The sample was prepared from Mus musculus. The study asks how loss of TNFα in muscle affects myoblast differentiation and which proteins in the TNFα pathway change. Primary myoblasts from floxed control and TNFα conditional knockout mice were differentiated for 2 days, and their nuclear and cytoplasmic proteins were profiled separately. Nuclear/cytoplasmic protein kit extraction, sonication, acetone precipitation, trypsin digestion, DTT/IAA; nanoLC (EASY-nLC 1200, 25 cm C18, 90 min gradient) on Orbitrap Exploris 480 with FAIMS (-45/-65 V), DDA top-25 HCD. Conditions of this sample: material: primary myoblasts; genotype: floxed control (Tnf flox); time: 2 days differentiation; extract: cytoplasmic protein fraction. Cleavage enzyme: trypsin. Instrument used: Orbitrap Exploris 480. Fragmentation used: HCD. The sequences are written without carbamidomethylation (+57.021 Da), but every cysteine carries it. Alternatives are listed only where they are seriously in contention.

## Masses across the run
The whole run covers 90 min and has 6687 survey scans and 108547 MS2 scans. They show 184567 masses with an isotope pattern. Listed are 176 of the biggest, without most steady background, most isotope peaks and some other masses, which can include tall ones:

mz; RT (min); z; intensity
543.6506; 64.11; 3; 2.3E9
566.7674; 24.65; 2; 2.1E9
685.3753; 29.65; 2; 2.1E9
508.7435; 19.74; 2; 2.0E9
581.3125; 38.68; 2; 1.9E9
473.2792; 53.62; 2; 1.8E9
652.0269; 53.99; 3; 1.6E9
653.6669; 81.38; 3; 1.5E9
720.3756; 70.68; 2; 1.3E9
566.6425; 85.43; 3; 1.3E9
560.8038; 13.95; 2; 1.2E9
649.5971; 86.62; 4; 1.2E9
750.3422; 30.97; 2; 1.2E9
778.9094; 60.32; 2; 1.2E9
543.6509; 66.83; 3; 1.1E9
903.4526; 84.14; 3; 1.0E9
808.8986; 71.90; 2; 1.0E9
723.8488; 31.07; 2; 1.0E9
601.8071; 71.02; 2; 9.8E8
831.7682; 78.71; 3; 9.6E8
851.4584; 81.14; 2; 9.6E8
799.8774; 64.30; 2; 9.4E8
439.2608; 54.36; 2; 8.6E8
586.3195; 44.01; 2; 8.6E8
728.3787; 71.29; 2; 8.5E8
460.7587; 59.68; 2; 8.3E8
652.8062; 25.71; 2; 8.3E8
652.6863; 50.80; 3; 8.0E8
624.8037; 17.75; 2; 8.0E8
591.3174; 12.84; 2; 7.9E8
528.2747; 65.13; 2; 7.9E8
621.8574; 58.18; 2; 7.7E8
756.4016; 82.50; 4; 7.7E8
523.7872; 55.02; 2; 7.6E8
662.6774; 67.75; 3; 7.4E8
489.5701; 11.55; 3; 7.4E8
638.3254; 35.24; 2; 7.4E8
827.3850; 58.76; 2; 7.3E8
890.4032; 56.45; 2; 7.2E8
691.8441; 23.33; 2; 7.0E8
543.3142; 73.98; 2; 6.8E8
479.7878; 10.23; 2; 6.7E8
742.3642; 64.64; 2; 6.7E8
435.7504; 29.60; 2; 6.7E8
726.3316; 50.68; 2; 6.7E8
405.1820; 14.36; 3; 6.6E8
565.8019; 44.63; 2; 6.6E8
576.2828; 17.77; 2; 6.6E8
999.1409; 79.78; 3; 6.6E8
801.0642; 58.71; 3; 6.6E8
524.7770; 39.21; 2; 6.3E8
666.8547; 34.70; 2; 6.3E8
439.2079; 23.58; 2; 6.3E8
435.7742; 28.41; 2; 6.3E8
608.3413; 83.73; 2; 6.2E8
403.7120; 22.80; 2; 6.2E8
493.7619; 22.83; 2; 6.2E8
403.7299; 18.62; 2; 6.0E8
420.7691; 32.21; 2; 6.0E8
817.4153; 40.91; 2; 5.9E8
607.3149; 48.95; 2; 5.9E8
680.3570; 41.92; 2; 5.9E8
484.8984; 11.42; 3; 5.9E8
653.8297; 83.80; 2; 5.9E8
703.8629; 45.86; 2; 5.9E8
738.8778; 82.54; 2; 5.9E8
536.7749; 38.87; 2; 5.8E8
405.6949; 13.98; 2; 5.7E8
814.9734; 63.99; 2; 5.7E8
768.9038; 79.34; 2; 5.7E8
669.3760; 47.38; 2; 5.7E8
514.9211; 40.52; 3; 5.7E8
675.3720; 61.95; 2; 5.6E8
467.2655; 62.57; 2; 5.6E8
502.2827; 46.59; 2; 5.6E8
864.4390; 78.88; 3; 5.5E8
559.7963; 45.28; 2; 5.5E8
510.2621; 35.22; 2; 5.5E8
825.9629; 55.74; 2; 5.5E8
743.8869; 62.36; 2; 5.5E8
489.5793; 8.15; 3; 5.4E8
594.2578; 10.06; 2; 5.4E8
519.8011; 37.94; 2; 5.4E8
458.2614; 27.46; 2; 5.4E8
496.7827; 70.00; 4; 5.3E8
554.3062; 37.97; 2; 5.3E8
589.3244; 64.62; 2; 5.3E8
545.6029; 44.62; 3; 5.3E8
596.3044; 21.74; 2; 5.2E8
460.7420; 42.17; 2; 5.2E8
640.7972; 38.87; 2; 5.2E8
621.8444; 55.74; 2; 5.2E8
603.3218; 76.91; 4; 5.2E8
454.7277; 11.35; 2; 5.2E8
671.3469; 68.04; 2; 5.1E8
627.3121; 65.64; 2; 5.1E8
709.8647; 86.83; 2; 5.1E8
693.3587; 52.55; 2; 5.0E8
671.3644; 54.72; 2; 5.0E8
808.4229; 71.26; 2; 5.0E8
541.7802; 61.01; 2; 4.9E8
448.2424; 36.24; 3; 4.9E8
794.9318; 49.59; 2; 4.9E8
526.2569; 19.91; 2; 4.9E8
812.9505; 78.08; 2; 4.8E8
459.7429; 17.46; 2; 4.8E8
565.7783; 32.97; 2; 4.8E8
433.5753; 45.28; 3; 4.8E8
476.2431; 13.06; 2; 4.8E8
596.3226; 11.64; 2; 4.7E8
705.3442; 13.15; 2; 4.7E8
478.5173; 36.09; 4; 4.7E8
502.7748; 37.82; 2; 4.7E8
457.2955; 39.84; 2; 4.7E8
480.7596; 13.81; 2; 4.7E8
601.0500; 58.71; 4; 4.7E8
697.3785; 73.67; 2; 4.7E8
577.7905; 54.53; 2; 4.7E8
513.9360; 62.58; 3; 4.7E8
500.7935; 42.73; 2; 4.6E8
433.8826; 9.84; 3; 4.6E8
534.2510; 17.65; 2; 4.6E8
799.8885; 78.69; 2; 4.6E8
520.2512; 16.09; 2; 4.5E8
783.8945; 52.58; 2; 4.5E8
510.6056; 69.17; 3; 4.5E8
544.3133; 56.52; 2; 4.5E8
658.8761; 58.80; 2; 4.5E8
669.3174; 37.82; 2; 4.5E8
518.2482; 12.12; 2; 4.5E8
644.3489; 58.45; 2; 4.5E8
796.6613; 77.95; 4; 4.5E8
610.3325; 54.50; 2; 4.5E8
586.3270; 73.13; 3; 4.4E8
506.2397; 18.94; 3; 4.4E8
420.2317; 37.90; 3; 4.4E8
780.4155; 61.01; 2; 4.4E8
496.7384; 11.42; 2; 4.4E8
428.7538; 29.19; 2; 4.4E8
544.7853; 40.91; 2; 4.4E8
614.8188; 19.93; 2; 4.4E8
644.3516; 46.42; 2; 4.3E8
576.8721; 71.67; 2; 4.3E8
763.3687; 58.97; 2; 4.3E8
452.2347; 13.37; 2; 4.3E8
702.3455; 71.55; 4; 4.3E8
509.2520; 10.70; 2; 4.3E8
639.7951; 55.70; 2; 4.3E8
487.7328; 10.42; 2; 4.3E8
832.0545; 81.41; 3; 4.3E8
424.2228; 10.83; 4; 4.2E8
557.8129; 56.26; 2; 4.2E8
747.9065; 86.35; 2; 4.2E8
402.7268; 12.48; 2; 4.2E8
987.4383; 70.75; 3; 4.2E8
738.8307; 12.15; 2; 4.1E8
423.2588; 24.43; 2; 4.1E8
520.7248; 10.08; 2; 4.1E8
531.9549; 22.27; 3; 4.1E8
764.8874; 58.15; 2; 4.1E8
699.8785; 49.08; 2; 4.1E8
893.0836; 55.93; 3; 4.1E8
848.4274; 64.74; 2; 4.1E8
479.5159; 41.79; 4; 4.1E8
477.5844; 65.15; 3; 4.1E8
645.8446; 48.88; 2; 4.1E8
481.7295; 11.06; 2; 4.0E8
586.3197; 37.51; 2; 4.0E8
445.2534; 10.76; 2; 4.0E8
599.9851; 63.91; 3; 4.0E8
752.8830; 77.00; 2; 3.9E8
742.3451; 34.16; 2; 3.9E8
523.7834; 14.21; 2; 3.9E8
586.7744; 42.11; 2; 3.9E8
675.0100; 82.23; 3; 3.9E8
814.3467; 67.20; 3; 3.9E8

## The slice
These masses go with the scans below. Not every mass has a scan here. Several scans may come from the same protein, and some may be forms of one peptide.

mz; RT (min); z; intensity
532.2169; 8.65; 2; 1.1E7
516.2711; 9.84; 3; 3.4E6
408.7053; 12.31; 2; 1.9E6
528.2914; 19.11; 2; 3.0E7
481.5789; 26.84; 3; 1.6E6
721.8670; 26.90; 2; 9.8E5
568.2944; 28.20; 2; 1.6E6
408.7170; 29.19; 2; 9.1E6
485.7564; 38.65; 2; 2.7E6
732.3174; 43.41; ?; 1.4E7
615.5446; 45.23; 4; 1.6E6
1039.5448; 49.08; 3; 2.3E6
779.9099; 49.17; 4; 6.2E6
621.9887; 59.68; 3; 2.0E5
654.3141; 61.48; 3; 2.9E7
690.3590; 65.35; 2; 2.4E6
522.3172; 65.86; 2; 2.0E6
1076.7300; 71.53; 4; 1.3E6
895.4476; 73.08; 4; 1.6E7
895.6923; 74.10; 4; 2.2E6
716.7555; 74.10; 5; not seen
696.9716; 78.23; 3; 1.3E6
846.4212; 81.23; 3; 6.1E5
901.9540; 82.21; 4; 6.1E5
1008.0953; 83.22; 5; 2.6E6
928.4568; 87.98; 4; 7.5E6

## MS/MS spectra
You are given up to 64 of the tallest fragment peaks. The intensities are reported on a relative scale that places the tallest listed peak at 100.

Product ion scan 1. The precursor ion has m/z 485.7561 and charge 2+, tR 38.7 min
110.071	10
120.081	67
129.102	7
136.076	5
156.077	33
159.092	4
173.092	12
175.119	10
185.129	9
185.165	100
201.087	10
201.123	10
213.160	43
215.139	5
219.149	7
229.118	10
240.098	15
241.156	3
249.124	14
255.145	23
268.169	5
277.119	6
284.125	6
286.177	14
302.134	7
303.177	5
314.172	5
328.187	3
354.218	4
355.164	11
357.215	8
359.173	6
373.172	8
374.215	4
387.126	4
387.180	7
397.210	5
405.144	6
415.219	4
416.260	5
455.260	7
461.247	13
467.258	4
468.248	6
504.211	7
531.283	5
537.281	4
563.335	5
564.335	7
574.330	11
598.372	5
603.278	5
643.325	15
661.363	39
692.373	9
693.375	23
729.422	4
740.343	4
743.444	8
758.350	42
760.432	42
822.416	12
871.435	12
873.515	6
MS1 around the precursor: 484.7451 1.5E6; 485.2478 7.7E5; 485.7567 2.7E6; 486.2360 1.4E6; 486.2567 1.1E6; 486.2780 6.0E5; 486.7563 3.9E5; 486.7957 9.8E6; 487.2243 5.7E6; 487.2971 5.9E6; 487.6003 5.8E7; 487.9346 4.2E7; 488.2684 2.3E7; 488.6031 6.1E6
Matched peaks:
m/z 185.165: a2
m/z 213.160: b2
m/z 758.350: y7
m/z 156.077: y1
m/z 255.145: y2
m/z 643.325: y6
m/z 871.435: y8
m/z 110.071: imm(H)
m/z 455.260: y4
m/z 405.144: internal DGMT
m/z 740.343: y7-H2O
m/z 328.187: b3
Candidate peptides:
#1 VLDGMTVVH (99%)

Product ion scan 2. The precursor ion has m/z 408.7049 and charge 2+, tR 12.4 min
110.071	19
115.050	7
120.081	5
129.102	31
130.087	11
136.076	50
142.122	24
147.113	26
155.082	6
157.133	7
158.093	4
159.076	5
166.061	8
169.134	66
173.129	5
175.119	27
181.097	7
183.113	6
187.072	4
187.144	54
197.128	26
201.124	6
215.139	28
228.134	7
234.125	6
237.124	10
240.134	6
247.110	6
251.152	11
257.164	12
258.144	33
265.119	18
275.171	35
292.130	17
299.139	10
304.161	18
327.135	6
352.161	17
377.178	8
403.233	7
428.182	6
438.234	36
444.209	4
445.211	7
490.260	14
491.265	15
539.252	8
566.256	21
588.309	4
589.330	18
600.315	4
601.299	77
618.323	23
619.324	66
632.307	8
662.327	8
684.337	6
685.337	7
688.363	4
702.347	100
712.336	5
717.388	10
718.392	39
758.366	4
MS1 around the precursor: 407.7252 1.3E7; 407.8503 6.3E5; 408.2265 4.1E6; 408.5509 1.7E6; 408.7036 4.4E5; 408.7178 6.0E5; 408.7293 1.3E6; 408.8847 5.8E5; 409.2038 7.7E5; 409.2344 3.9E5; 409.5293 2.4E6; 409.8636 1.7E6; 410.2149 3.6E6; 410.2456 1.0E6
Matched peaks: no ion series assigned
Candidate peptides: unidentified

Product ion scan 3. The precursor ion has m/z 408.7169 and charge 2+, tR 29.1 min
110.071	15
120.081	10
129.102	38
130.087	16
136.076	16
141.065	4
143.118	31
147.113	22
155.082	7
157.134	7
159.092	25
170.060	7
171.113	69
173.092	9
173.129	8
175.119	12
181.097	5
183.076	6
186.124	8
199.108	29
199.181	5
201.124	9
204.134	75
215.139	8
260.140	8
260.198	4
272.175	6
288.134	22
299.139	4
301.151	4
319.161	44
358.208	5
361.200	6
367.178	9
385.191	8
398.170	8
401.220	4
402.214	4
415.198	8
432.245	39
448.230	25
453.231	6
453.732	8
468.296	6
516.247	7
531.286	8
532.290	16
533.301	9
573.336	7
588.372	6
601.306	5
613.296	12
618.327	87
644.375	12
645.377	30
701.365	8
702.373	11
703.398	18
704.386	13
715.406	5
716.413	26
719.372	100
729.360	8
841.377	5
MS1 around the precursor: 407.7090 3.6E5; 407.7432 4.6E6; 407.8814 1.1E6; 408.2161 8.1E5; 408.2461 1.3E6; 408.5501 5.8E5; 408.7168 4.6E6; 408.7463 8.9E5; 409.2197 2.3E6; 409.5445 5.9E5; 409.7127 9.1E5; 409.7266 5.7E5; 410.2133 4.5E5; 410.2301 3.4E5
Matched peaks:
m/z 719.372: y6
m/z 618.327: y5
m/z 204.134: y2
m/z 171.113: a2
m/z 319.161: y3
m/z 432.245: y4
m/z 129.102: y1-H2O
m/z 199.108: b2
m/z 159.092: imm(W)
m/z 147.113: y1
m/z 288.134: internal TW
m/z 130.087: y1-NH3
m/z 613.296: b5
m/z 367.178: b3-H2O
m/z 385.191: b3
m/z 186.124: y2-H2O
m/z 701.365: y6-H2O
m/z 415.198: internal WLD
m/z 260.140: internal TW-CO
m/z 516.247: internal TWLD
m/z 181.097: b2-H2O
m/z 401.220: internal TWL
m/z 301.151: y3-H2O
Candidate peptides:
#1 PTWLDGK (99%)

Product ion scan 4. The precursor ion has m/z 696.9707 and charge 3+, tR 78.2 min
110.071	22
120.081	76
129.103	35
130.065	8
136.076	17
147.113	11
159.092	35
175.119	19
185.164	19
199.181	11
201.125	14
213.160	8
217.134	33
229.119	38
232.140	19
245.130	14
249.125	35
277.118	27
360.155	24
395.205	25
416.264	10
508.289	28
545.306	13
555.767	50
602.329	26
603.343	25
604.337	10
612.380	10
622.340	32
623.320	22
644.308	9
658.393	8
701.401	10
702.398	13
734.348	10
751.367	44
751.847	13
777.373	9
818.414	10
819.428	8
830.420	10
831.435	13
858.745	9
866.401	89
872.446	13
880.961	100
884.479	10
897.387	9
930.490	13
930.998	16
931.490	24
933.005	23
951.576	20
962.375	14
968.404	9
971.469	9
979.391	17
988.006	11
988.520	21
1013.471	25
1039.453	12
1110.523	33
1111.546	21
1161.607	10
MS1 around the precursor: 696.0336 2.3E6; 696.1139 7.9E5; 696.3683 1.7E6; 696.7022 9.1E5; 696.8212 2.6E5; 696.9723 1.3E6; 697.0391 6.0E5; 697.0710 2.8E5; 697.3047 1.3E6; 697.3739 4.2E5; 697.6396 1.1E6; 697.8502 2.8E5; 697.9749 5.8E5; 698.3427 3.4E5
Matched peaks: no ion series assigned
Candidate peptides: no peptide assigned

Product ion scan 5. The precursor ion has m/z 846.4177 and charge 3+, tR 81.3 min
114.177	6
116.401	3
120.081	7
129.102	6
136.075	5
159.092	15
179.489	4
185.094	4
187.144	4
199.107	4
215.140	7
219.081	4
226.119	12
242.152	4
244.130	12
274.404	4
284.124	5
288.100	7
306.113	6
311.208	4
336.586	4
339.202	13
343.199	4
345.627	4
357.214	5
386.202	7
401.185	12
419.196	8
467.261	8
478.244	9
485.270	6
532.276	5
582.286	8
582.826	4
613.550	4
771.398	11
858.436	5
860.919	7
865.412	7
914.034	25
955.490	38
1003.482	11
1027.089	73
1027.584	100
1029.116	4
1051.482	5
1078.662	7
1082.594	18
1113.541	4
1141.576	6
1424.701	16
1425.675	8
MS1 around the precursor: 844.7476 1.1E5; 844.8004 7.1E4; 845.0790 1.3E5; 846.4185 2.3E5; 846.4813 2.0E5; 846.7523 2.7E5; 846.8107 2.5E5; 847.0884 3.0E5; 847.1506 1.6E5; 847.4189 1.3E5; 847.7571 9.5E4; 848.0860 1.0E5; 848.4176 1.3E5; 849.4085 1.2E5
Matched peaks:
m/z 955.490: y9
m/z 1424.701: y13
m/z 159.092: imm(W)
m/z 226.119: internal APG
m/z 401.185: b4-H2O
m/z 771.398: y7
m/z 1003.482: y19^2
m/z 478.244: y9^2
m/z 582.286: internal PTSPQA
m/z 419.196: b4
m/z 860.919: y16^2
m/z 288.100: b3-H2O
m/z 386.202: y7^2
m/z 1141.576: y10
m/z 306.113: b3
m/z 858.436: y8
m/z 532.276: b5
m/z 284.124: internal PGE
m/z 1113.541: b11
m/z 242.152: internal LGA
m/z 219.081: b2
Candidate peptides:
#1 SMSLIPTSPQAPGEWPSPEELGAR (90%)

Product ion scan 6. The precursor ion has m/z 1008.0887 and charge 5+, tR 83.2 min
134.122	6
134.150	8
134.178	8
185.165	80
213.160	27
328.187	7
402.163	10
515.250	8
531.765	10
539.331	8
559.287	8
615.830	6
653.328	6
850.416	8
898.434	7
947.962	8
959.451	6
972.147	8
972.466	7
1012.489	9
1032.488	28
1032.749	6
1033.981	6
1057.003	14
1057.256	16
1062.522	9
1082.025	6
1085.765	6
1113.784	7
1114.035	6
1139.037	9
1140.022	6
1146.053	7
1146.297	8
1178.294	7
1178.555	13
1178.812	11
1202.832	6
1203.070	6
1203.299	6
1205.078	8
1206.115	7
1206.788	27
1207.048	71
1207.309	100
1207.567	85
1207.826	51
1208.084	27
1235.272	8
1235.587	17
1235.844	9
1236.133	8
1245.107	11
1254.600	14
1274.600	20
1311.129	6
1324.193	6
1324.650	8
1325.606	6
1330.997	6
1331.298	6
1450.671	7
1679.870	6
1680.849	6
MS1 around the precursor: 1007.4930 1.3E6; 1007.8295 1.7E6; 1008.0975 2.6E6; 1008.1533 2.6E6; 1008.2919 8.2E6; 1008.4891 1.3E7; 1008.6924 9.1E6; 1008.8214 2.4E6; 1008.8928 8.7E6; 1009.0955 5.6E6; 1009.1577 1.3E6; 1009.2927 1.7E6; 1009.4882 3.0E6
Matched peaks: no ion series assigned
Candidate peptides: unassigned

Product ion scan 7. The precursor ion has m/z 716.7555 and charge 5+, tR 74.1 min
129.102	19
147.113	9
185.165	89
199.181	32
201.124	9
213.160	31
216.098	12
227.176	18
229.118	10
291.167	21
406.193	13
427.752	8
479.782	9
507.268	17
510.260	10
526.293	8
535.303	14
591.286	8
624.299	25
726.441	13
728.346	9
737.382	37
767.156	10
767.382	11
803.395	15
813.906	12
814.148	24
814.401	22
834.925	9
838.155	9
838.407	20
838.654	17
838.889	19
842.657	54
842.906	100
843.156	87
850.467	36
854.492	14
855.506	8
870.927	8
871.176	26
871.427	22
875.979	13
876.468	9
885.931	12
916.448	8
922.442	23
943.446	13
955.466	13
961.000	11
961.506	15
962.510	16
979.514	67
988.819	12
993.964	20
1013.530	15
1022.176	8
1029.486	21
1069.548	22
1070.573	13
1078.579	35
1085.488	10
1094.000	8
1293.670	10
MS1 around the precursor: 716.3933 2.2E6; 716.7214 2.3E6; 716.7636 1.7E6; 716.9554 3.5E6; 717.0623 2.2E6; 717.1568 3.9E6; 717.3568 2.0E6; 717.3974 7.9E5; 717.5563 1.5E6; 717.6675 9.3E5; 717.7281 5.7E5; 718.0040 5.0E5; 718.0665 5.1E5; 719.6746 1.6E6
Matched peaks:
m/z 185.165: a2
m/z 213.160: b2
m/z 922.442: y25^3
m/z 1029.486: y19^2
m/z 291.167: y3
m/z 993.964: y18^2
m/z 129.102: y1-H2O
m/z 943.446: y17^2
m/z 955.466: y26^3
m/z 406.193: y4
m/z 885.931: y16^2
m/z 1293.670: b24^2
m/z 147.113: y1
m/z 1022.176: y28^3
Candidate peptides:
#1 VLDGMTVVHSIELQATDGHDRPLTDCTIVN(+0.98)SGK (90%)

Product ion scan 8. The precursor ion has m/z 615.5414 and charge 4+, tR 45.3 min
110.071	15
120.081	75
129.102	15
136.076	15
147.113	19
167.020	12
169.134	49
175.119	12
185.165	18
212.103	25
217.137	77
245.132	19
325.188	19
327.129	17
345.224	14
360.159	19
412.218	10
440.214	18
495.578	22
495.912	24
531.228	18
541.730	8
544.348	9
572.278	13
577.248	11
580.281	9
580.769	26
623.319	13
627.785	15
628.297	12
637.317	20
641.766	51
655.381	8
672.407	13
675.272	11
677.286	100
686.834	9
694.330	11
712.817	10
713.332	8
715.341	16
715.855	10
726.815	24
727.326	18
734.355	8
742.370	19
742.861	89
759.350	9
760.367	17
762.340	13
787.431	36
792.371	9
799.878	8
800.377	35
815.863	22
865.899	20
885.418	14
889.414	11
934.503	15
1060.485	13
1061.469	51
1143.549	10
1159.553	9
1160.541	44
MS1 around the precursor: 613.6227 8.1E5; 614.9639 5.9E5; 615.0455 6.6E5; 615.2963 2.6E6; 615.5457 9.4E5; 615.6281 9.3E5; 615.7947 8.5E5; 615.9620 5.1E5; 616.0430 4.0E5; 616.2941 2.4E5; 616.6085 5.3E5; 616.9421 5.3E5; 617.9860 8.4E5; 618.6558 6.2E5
Matched peaks:
m/z 120.081: imm(F)
m/z 627.785: y11-NH3^2
m/z 110.071: imm(H)
m/z 885.418: b8
m/z 345.224: y3
m/z 762.340: b21^3
m/z 572.278: y10^2
m/z 175.119: y1
m/z 675.272: b6
m/z 1143.549: y10
m/z 686.834: y12^2
Candidate peptides:
#1 FHDTSSPLMATQSSAETHWAVR (90%)
Probable co-eluting peptide: IMDPNIVGNEHYDVAR, 3+, precursor 614.96. Ions: b2 245.132, b3 360.159, y7 889.414, y9 1060.485, y10 1159.553

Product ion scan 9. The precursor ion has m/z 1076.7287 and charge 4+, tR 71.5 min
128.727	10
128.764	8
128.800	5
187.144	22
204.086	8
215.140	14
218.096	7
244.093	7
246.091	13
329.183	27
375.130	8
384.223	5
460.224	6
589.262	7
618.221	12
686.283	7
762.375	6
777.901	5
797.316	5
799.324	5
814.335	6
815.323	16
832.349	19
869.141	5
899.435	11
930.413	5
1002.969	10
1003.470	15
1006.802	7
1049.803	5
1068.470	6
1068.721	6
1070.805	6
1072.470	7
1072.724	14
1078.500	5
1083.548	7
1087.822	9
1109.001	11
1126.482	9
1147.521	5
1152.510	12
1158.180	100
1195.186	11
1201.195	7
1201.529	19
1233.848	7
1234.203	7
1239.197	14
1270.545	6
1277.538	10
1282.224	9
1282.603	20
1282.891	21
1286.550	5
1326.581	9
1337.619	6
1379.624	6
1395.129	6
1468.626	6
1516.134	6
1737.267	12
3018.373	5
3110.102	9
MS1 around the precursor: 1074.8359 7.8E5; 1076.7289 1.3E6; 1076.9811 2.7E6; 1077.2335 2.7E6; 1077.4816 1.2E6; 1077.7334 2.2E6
Matched peaks:
m/z 1158.180: y30^3
m/z 329.183: b3
m/z 187.144: a2
m/z 832.349: b7
m/z 1201.529: y31^3 isotope
m/z 815.323: b7-NH3
m/z 1003.470: y17^2 isotope
m/z 1072.724: parent-NH3^4 isotope
m/z 215.140: b2
m/z 1239.197: y32^3
m/z 246.091: internal NM
m/z 899.435: y7
m/z 1109.001: y19^2
m/z 1002.969: y17^2
m/z 1282.224: y33^3
m/z 375.130: internal NME
m/z 686.283: b6-NH3
m/z 1072.470: parent-NH3^4
m/z 218.096: internal NM-CO
m/z 1201.195: y31^3
m/z 1083.548: y9
m/z 589.262: b5
m/z 244.093: internal EN
m/z 814.335: b7-H2O
m/z 762.375: y6
m/z 1395.129: y24^2
m/z 460.224: b4
m/z 1337.619: y23^2
m/z 930.413: y24^3
m/z 777.901: y13^2
Candidate peptides:
#1 TLNMENEPDNEEVDEATRPN(+0.98)GDYDTELQALHEMVQQK (85%)

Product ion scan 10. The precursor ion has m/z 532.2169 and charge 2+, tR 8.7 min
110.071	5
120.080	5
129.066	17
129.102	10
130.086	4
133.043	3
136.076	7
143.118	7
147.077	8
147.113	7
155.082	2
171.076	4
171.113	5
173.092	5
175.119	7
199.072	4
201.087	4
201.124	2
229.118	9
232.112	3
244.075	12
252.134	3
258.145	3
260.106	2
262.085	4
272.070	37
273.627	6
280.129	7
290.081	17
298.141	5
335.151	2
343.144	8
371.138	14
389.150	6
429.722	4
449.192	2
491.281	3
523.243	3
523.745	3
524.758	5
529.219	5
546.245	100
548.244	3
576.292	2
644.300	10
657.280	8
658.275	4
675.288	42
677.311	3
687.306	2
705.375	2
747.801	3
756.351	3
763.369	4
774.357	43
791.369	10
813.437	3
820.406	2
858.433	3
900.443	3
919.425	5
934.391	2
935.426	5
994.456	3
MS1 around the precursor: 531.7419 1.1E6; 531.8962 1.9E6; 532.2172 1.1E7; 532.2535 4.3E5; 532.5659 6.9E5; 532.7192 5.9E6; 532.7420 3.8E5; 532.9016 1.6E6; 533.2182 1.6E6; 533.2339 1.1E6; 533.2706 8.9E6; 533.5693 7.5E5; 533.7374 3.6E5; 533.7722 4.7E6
Matched peaks:
m/z 546.245: y4
m/z 774.357: y6
m/z 675.288: y5
m/z 272.070: b2-H2O
m/z 290.081: b2
m/z 371.138: b3-H2O
m/z 229.118: internal VE
m/z 657.280: y5-H2O
m/z 175.119: y1
m/z 389.150: b3
m/z 273.627: y4^2
m/z 529.219: y4-NH3
m/z 262.085: a2
m/z 232.112: internal CV-CO
m/z 133.043: imm(C(cam))
m/z 756.351: y6-H2O
m/z 449.192: y3
m/z 201.124: internal VE-CO
m/z 934.391: y7
m/z 260.106: internal CV
m/z 335.151: y2
Candidate peptides:
#1 ECVEPNCR (99%)

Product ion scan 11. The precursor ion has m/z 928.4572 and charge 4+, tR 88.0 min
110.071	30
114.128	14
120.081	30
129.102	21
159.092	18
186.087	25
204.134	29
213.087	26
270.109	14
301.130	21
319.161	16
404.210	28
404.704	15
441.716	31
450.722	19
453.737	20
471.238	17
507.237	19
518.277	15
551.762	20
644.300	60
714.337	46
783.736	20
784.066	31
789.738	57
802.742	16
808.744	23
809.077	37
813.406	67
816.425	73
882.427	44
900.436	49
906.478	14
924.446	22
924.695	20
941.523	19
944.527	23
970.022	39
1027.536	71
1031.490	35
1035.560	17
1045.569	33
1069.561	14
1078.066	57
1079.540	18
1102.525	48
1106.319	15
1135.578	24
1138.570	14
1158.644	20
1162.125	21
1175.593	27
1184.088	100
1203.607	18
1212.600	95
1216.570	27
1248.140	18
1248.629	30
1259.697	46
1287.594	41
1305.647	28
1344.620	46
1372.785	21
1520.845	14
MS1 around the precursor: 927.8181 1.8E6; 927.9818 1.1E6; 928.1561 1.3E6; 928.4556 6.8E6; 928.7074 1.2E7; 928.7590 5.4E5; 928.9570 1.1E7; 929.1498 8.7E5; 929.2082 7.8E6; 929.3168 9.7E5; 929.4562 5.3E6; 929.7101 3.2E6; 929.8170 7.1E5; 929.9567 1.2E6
Matched peaks:
m/z 1184.088: y21^2
m/z 1212.600: y22^2
m/z 816.425: y7
m/z 1027.536: y18^2
m/z 813.406: b7
m/z 644.300: b12^2
m/z 789.738: y21^3
m/z 1078.066: y19^2
m/z 900.436: b8
m/z 1102.525: b10
m/z 714.337: b6
m/z 1259.697: y11
m/z 1344.620: b13
m/z 882.427: b8-H2O
m/z 1287.594: b12
m/z 970.022: y17^2
m/z 809.077: y22^3 isotope
m/z 1031.490: b9
m/z 1045.569: y9
m/z 441.716: b8-H2O^2
m/z 110.071: imm(H)
m/z 120.081: imm(F)
m/z 204.134: y2
m/z 1175.593: y21-NH3^2
m/z 1216.570: b11
m/z 213.087: internal PD
m/z 186.087: internal AN
m/z 1135.578: y20^2
m/z 944.527: y8
m/z 808.744: y22^3
m/z 301.130: b2
m/z 129.102: y1-H2O
m/z 1372.785: y12
m/z 551.762: b10^2
m/z 1158.644: y10
m/z 507.237: b9-H2O^2
m/z 941.523: y16^2
m/z 450.722: b8^2
m/z 1203.607: y22-H2O^2
m/z 159.092: imm(W)
m/z 1248.140: y23^2
m/z 471.238: b4
m/z 319.161: y3
m/z 1069.561: y19-NH3^2
m/z 270.109: internal GPD
Candidate peptides:
#1 HYGIGWVSMANAGPDTN(+0.98)GSQFFITLTKPTWLDGK (98%)

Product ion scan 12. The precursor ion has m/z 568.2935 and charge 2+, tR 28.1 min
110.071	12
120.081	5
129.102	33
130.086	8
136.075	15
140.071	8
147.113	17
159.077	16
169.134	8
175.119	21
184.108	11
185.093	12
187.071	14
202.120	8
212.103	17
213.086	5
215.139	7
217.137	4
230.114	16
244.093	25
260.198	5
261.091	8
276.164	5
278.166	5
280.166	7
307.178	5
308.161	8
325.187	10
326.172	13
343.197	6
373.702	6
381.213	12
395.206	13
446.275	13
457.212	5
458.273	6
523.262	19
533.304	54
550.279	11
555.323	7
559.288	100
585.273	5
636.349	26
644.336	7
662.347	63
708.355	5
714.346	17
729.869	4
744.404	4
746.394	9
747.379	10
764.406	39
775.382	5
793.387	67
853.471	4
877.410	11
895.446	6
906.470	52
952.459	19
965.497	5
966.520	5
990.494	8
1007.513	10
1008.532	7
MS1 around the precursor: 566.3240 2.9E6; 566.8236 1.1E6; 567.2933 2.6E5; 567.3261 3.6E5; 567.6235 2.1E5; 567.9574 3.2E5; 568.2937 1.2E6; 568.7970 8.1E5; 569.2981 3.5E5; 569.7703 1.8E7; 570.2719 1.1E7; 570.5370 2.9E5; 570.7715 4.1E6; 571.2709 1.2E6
Matched peaks:
m/z 559.288: parent-H2O^2
m/z 793.387: y7
m/z 662.347: y6
m/z 533.304: y5
m/z 906.470: y8
m/z 175.119: y1
m/z 212.103: b2-H2O
m/z 230.114: b2
m/z 326.172: b3-NH3
m/z 446.275: y4
m/z 1007.513: y9
m/z 325.187: b3-H2O
m/z 990.494: y9-NH3
m/z 202.120: a2
m/z 261.091: internal ME
m/z 644.336: y6-H2O
m/z 215.139: internal TL
m/z 343.197: b3
m/z 585.273: b5-H2O
m/z 213.086: b2-NH3
m/z 457.212: b4-NH3
m/z 276.164: y2
m/z 775.382: y7-H2O
Candidate peptides:
#1 QTLMESGITR (99%)

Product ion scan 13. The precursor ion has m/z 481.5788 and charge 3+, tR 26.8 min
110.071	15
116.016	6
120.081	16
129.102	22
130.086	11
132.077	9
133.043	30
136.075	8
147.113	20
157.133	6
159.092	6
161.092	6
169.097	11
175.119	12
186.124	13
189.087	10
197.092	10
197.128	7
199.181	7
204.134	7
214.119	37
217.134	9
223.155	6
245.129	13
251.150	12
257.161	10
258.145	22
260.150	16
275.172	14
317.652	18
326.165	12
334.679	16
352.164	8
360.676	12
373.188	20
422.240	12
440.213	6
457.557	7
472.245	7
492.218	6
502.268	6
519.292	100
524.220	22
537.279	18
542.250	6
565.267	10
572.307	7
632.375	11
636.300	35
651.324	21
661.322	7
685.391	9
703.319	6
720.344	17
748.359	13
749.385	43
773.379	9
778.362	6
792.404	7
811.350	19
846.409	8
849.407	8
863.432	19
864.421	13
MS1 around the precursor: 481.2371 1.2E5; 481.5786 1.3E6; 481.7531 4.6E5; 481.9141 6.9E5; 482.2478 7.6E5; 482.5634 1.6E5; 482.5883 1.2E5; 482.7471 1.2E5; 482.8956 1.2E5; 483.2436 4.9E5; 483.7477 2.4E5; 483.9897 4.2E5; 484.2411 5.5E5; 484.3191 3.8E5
Matched peaks:
m/z 519.292: y4
m/z 133.043: imm(C(cam))
m/z 129.102: y1-H2O
m/z 258.145: y2-NH3
m/z 651.324: b6
m/z 147.113: y1
m/z 373.188: internal PFQ
m/z 811.350: b7
m/z 537.279: b5
m/z 317.652: b6-NH3^2
m/z 260.150: y4^2
m/z 120.081: imm(F)
m/z 110.071: imm(H)
m/z 275.172: y2
m/z 251.150: b2
m/z 326.165: b6^2
m/z 422.240: y3
m/z 130.086: y1-NH3
m/z 632.375: y5
m/z 257.161: y2-H2O
m/z 792.404: y6
m/z 502.268: y4-NH3
m/z 223.155: a2
Candidate peptides:
#1 LHSAQNCLPFQK (99%)
Probable co-eluting peptide: VNLAM(+15.99)DVGK, 2+, precursor 481.75. Ions: y2 204.134, b2 214.119, y5 565.267, y6 636.300, y7 749.385, y8 863.432

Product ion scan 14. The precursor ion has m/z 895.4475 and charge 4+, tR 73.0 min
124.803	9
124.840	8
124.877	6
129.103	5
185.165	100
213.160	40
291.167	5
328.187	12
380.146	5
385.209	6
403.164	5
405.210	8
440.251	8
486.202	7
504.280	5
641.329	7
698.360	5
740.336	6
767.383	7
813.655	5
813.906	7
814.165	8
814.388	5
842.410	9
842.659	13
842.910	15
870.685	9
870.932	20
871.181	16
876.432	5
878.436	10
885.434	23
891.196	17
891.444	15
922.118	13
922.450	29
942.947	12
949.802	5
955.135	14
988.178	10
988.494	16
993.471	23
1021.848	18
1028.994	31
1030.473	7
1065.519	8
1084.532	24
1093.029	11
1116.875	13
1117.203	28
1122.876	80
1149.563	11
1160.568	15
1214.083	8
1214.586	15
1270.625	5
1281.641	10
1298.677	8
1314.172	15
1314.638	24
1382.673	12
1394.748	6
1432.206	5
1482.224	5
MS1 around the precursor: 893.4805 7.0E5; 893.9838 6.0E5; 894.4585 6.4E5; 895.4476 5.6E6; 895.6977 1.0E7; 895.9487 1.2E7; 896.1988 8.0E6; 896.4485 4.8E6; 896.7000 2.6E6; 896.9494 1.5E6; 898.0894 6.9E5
Relative to scan 7, this peptide measures about 0.98 Da lighter. The peaks in common include scan 7's b2 and y3. Shifted by that mass, divided by the ion's charge: that scan's y4 to 405.210, y16^2 to 885.434, y17^2 to 942.947, y19^2 to 1028.994, y25^3 to 922.118.
Matched peaks:
m/z 185.165: a2
m/z 1122.876: y31^3
m/z 213.160: b2
m/z 1028.994: y19^2
m/z 922.450: y25^3 isotope
m/z 1084.532: y30^3
m/z 993.471: y9
m/z 885.434: y16^2
m/z 1021.848: y28^3
m/z 891.196: parent-NH3^4
m/z 891.444: parent-NH3^4 isotope
m/z 1160.568: y32^3
m/z 842.910: y31^4 2nd isotope
m/z 1214.586: y22^2 isotope
m/z 955.135: y26^3
m/z 842.659: y31^4 isotope
m/z 922.118: y25^3
m/z 328.187: b3
m/z 942.947: y17^2
m/z 1382.673: y25^2
m/z 1093.029: y20^2
m/z 1149.563: y21^2
m/z 1281.641: b12
m/z 878.436: y8
m/z 842.410: y31^4
m/z 405.210: y4
m/z 1214.083: y22^2
m/z 1065.519: y29^3
m/z 813.906: y30^4 isotope
m/z 641.329: b12^2
m/z 385.209: b4
m/z 1394.748: b13
m/z 698.360: b7-H2O
m/z 1432.206: y26^2
m/z 504.280: y5
m/z 129.103: y1-H2O
m/z 813.655: y30^4
m/z 1270.625: y23^2
m/z 876.432: y24^3
m/z 291.167: y3
Candidate peptides:
#1 VLDGMTVVHSIELQATDGHDRPLTDCTIVNSGK (99%)

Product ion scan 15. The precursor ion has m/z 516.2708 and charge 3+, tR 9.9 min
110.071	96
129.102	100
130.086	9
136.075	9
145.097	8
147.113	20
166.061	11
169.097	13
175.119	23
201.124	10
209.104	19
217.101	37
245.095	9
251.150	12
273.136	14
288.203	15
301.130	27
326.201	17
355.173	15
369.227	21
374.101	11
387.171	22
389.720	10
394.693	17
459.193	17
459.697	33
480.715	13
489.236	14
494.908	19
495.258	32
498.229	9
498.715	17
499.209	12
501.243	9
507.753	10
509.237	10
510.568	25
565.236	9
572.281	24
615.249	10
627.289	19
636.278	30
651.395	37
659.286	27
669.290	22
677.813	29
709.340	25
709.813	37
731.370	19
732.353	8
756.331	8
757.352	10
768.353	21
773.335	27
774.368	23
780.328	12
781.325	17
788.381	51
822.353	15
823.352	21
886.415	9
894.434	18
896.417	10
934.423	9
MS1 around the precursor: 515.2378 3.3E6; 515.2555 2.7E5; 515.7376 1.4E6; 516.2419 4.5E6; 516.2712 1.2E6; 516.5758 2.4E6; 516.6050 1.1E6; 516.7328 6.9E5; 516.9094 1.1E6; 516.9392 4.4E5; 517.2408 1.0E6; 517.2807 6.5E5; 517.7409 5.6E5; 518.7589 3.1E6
Matched peaks:
m/z 110.071: imm(H)
m/z 651.395: y6
m/z 175.119: y1
m/z 669.290: b6
m/z 768.353: b7
m/z 369.227: y3
m/z 326.201: y6^2
m/z 896.417: b8
Candidate peptides:
#1 TSDHEVVQPGKPPR (90%)

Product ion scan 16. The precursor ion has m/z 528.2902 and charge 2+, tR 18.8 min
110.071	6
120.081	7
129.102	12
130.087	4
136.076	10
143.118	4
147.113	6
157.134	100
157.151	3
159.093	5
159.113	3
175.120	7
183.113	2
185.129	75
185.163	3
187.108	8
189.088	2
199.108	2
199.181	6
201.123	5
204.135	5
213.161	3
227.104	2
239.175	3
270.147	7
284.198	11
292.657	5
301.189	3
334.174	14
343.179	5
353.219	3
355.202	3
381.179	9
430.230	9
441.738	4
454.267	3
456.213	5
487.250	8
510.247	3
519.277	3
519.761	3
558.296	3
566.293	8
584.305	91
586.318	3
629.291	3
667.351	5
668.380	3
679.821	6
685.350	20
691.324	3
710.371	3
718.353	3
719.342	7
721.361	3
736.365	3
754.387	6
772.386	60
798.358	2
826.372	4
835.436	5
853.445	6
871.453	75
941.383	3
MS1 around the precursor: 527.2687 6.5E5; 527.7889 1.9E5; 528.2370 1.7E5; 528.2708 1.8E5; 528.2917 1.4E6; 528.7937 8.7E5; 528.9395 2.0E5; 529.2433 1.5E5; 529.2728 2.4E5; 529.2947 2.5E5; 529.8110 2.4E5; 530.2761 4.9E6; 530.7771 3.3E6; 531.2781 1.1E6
Matched peaks: no ion series assigned
Candidate peptides: no peptide assigned

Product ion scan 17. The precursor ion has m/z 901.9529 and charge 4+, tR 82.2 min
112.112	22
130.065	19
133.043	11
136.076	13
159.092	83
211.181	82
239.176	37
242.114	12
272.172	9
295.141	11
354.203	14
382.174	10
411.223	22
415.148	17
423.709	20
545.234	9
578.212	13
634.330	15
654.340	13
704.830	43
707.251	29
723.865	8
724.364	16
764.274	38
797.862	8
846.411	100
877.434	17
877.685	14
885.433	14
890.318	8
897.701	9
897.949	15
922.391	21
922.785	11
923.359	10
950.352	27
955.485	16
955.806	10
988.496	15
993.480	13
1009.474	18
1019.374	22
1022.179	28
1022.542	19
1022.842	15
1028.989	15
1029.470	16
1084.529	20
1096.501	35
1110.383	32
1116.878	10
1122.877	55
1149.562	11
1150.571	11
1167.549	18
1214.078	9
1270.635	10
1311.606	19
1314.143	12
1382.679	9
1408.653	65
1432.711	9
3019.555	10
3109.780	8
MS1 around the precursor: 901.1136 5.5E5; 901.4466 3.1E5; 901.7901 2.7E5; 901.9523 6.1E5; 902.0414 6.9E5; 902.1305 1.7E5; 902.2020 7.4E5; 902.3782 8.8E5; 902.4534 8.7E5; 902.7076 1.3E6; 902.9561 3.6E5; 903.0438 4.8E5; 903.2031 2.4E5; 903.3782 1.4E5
Matched peaks:
m/z 211.181: a2
m/z 1122.877: y31^3
m/z 239.176: b2
m/z 411.223: b4
m/z 1084.529: y30^3
m/z 724.364: b7-H2O
m/z 1028.989: y19^2
m/z 897.949: parent-NH3^4 isotope
m/z 354.203: b3
m/z 885.433: y16^2
m/z 993.480: y9
m/z 654.340: b12^2
m/z 1314.143: y24^2
m/z 133.043: imm(C(cam))
m/z 1149.562: y21^2
m/z 1270.635: y23^2
m/z 897.701: parent-NH3^4
m/z 1214.078: y22^2
m/z 1382.679: y25^2
Candidate peptides:
#1 (+26.02)-VLDGMTVVHSIELQATDGHDRPLTDCTIVNSGK (30%)

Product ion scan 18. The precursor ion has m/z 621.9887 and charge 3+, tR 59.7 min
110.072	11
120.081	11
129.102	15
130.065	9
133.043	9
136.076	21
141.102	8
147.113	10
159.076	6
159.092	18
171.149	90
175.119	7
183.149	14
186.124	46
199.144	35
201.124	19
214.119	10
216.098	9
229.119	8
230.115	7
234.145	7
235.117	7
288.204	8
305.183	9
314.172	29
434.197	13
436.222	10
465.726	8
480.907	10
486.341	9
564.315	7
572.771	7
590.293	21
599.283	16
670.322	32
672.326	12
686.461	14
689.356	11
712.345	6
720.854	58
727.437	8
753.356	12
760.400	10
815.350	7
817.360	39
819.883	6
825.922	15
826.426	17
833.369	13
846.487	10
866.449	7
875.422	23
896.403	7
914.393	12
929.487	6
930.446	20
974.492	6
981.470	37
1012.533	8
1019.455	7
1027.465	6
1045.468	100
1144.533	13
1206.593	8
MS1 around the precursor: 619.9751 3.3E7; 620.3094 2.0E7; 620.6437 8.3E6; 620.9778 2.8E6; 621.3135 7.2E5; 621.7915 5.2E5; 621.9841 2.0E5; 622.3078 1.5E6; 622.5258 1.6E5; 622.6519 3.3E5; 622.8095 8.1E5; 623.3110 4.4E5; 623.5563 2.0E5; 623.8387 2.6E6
Matched peaks:
m/z 720.854: y11^2
m/z 186.124: a2
m/z 136.076: imm(Y)
m/z 826.426: y13^2 isotope
m/z 825.922: y13^2
m/z 672.326: y10^2
m/z 120.081: imm(F)
m/z 110.072: imm(H)
m/z 214.119: b2
m/z 1206.593: y9
m/z 288.204: y2
m/z 175.119: y1
m/z 866.449: y14-H2O^2
m/z 564.315: y4
m/z 929.487: y7
m/z 712.345: y11-NH3^2
Candidate peptides:
#1 NVPLPHNYHIDFEIR (99%)

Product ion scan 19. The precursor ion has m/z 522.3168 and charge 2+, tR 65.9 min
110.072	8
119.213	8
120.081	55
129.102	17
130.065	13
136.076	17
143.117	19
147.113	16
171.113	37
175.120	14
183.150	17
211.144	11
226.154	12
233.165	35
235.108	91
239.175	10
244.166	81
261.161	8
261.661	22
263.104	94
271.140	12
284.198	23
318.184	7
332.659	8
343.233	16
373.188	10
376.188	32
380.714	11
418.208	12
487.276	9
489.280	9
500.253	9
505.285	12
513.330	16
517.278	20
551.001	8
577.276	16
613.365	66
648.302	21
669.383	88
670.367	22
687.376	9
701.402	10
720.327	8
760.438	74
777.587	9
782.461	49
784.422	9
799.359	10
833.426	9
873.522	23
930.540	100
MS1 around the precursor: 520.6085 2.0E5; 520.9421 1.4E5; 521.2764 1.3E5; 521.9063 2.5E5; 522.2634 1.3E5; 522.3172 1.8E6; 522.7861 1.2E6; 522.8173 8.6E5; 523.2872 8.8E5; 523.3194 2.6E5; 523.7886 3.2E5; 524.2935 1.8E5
Matched peaks:
m/z 930.540: y9
m/z 244.166: y2
m/z 760.438: y7
m/z 613.365: y6
m/z 120.081: imm(F)
m/z 782.461: b8-H2O
m/z 171.113: b2
m/z 233.165: internal LF-CO
m/z 284.198: b3
m/z 873.522: y8
m/z 143.117: a2
m/z 129.102: y1-H2O
m/z 343.233: y3
m/z 147.113: y1
m/z 418.208: internal FGNV
m/z 226.154: y2-H2O
m/z 271.140: internal GNV
m/z 701.402: b7
m/z 261.161: internal LF
m/z 318.184: internal GLF
Candidate peptides:
#1 IGLFGNVVPK (99%)

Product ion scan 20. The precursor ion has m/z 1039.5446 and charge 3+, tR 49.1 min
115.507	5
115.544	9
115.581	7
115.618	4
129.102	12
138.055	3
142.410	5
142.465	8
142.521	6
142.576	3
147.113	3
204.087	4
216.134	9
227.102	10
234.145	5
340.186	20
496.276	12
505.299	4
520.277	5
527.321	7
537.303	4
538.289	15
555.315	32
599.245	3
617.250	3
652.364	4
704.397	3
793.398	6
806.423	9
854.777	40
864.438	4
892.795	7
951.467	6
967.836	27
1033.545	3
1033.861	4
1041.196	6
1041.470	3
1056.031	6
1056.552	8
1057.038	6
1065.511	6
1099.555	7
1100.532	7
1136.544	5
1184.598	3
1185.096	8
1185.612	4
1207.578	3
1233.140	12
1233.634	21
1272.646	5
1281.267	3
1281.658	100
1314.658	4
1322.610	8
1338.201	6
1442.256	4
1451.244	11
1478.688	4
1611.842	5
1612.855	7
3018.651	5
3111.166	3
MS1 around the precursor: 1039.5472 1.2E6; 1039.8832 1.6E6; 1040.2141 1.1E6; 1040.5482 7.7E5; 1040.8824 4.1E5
Matched peaks:
m/z 1281.658: y26^2
m/z 555.315: b5
m/z 967.836: y29^3
m/z 1233.634: b25-NH3^2
m/z 340.186: internal PEL
m/z 538.289: b5-NH3
m/z 1233.140: y25^2
m/z 129.102: y1-H2O
m/z 1451.244: y29^2
m/z 227.102: internal PE
m/z 806.423: y16^2
m/z 216.134: b2
m/z 1185.096: y24^2 isotope
m/z 1099.555: y22^2
m/z 1612.855: y16 isotope
m/z 527.321: a5
m/z 1338.201: y27^2
m/z 793.398: b16-NH3^2
m/z 1056.031: y21^2
m/z 1611.842: y16
m/z 234.145: y2
m/z 1272.646: y26-H2O^2
m/z 652.364: b6
m/z 537.303: b5-H2O
m/z 1033.861: parent-NH3^3
m/z 1314.658: y13
m/z 505.299: y5
m/z 1442.256: b29^2
m/z 1184.598: y24^2
m/z 147.113: y1
m/z 1033.545: parent-H2O^3
Candidate peptides:
#1 SKPELPPGLSPEATTPVTPSRPEGGETGLSK (90%)
Probable co-eluting peptide: QSGQTDPLQKEEVQAGVDAANSAAQQYQR, 3+, precursor 1039.83. Ions: b6 617.250, y7 864.438, y8 951.467, y9 1065.511, y10 1136.544, y11 1207.578, y12 1322.610

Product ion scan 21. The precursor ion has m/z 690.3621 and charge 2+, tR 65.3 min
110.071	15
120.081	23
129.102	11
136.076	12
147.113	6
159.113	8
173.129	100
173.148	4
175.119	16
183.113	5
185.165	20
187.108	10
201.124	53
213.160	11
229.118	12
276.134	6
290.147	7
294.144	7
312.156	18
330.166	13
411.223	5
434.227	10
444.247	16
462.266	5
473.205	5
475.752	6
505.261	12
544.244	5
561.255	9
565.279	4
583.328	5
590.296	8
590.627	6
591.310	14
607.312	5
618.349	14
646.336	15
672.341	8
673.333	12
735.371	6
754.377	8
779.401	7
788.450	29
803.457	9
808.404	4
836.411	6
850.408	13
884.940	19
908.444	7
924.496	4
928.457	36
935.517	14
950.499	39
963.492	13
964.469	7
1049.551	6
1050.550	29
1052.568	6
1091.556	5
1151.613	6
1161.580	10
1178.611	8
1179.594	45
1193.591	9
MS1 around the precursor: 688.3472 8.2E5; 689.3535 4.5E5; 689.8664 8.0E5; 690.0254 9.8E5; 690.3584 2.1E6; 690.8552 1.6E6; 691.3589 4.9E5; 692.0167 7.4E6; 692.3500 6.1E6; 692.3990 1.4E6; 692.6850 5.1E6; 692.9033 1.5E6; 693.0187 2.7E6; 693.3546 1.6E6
Matched peaks:
m/z 173.129: a2
m/z 201.124: b2
m/z 1179.594: y11
m/z 1050.550: y10
m/z 788.450: y8
m/z 120.081: imm(F)
m/z 312.156: b3-H2O
m/z 935.517: y9
m/z 618.349: y6
m/z 330.166: b3
m/z 505.261: y5
m/z 229.118: internal VE
m/z 129.102: y1-H2O
m/z 1161.580: y11-H2O
m/z 434.227: y4
m/z 590.296: y11^2
m/z 147.113: y1
m/z 183.113: b2-H2O
Candidate peptides:
#1 TVEN(+0.98)FVALATGEK (90%)

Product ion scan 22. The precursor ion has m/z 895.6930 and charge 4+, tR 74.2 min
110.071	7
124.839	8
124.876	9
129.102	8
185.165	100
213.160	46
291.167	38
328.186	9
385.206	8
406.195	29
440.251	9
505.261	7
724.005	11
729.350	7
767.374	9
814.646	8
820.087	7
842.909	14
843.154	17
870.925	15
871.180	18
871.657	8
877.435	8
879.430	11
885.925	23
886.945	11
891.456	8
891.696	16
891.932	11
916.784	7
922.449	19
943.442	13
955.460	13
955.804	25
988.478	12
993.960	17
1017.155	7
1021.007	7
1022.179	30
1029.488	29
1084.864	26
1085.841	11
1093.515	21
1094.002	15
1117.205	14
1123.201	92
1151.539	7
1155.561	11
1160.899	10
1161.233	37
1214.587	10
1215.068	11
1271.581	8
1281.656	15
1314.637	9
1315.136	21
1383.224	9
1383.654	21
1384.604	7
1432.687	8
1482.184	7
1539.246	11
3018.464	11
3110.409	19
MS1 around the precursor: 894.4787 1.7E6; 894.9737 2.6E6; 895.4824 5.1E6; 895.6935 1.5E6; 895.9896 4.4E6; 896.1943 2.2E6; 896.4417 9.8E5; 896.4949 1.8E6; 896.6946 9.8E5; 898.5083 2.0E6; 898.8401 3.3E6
Same neutral mass as scan 7, at another charge and at about the same time. Shared peaks include scan 7's y4, y16^2, y17^2, y18^2, y19^2, y25^3, y26^3 and y28^3.
Matched peaks:
m/z 185.165: a2
m/z 1123.201: y31^3
m/z 213.160: b2
m/z 291.167: y3
m/z 1161.233: y32^3 isotope
m/z 1022.179: y28^3
m/z 1029.488: y19^2
m/z 406.195: y4
m/z 1084.864: y30^3
m/z 885.925: y16^2
m/z 1093.515: y20^2
m/z 1315.136: y24^2 isotope
m/z 922.449: y25^3
m/z 871.180: y32^4 isotope
m/z 993.960: y18^2
m/z 870.925: y32^4
m/z 1281.656: b12
m/z 943.442: y17^2
m/z 955.460: y26^3
m/z 988.478: y27^3
m/z 879.430: y8
m/z 1160.899: y32^3
m/z 1214.587: y22^2
m/z 328.186: b3
m/z 1314.637: y24^2
m/z 1432.687: y26^2
m/z 129.102: y1-H2O
m/z 385.206: b4
m/z 729.350: y20^3
m/z 110.071: imm(H)
m/z 505.261: y5
Candidate peptides:
#1 VLDGMTVVHSIELQATDGHDRPLTDCTIVN(+0.98)SGK (99%)

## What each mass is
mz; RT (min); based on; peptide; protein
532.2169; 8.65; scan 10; ECVEPNCR; Rpl36a
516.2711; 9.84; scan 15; TSDHEVVQPGKPPR; Pik3r4
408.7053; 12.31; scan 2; unknown; -
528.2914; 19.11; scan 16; unknown; -
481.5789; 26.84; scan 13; LHSAQNCLPFQK; Pik3r4
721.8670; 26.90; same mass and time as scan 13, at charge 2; LHSAQNCLPFQK; Pik3r4
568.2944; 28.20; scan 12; QTLMESGITR; Pik3r4
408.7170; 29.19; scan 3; PTWLDGK; Ppic
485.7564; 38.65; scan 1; VLDGMTVVH; Ppic
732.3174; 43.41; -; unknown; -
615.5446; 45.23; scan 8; FHDTSSPLMATQSSAETHWAVR; Eps15l1
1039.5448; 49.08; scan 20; SKPELPPGLSPEATTPVTPSRPEGGETGLSK; Pym1
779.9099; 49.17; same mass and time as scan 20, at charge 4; SKPELPPGLSPEATTPVTPSRPEGGETGLSK; Pym1
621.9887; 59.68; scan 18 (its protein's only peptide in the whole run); NVPLPHNYHIDFEIR; Fastkd2 (rests on one peptide)
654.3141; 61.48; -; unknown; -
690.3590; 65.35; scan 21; TVEN(+0.98)FVALATGEK; Ppic
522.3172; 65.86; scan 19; IGLFGNVVPK; Ppic
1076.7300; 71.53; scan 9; TLNMENEPDNEEVDEATRPN(+0.98)GDYDTELQALHEMVQQK; Pik3r4
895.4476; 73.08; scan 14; VLDGMTVVHSIELQATDGHDRPLTDCTIVNSGK; Ppic
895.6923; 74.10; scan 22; VLDGMTVVHSIELQATDGHDRPLTDCTIVN(+0.98)SGK; Ppic
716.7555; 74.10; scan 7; VLDGMTVVHSIELQATDGHDRPLTDCTIVN(+0.98)SGK; Ppic
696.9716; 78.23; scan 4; unknown; -
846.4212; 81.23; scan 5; SMSLIPTSPQAPGEWPSPEELGAR; Samd4b
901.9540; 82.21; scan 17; (+26.02)-VLDGMTVVHSIELQATDGHDRPLTDCTIVNSGK (only a guess); Ppic, if the peptide is right
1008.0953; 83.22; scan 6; unknown; -
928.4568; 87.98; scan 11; HYGIGWVSMANAGPDTN(+0.98)GSQFFITLTKPTWLDGK; Ppic

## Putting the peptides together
- Scans 1, 3, 7, 11, 14, 19, 21 and 22: 6 peptides of Peptidyl-prolyl cis-trans isomerase C (Ppic, P30412). These scans cover residues 56-78, 126-159 and 166-198 of its 212 residues. Scan 17 may belong here too.
- Scans 9, 12, 13 and 15: 4 peptides of Phosphoinositide 3-kinase regulatory subunit 4 (Pik3r4, Q8VD65). These scans cover residues 78-89, 504-540, 554-563 and 878-891 of its 1358 residues.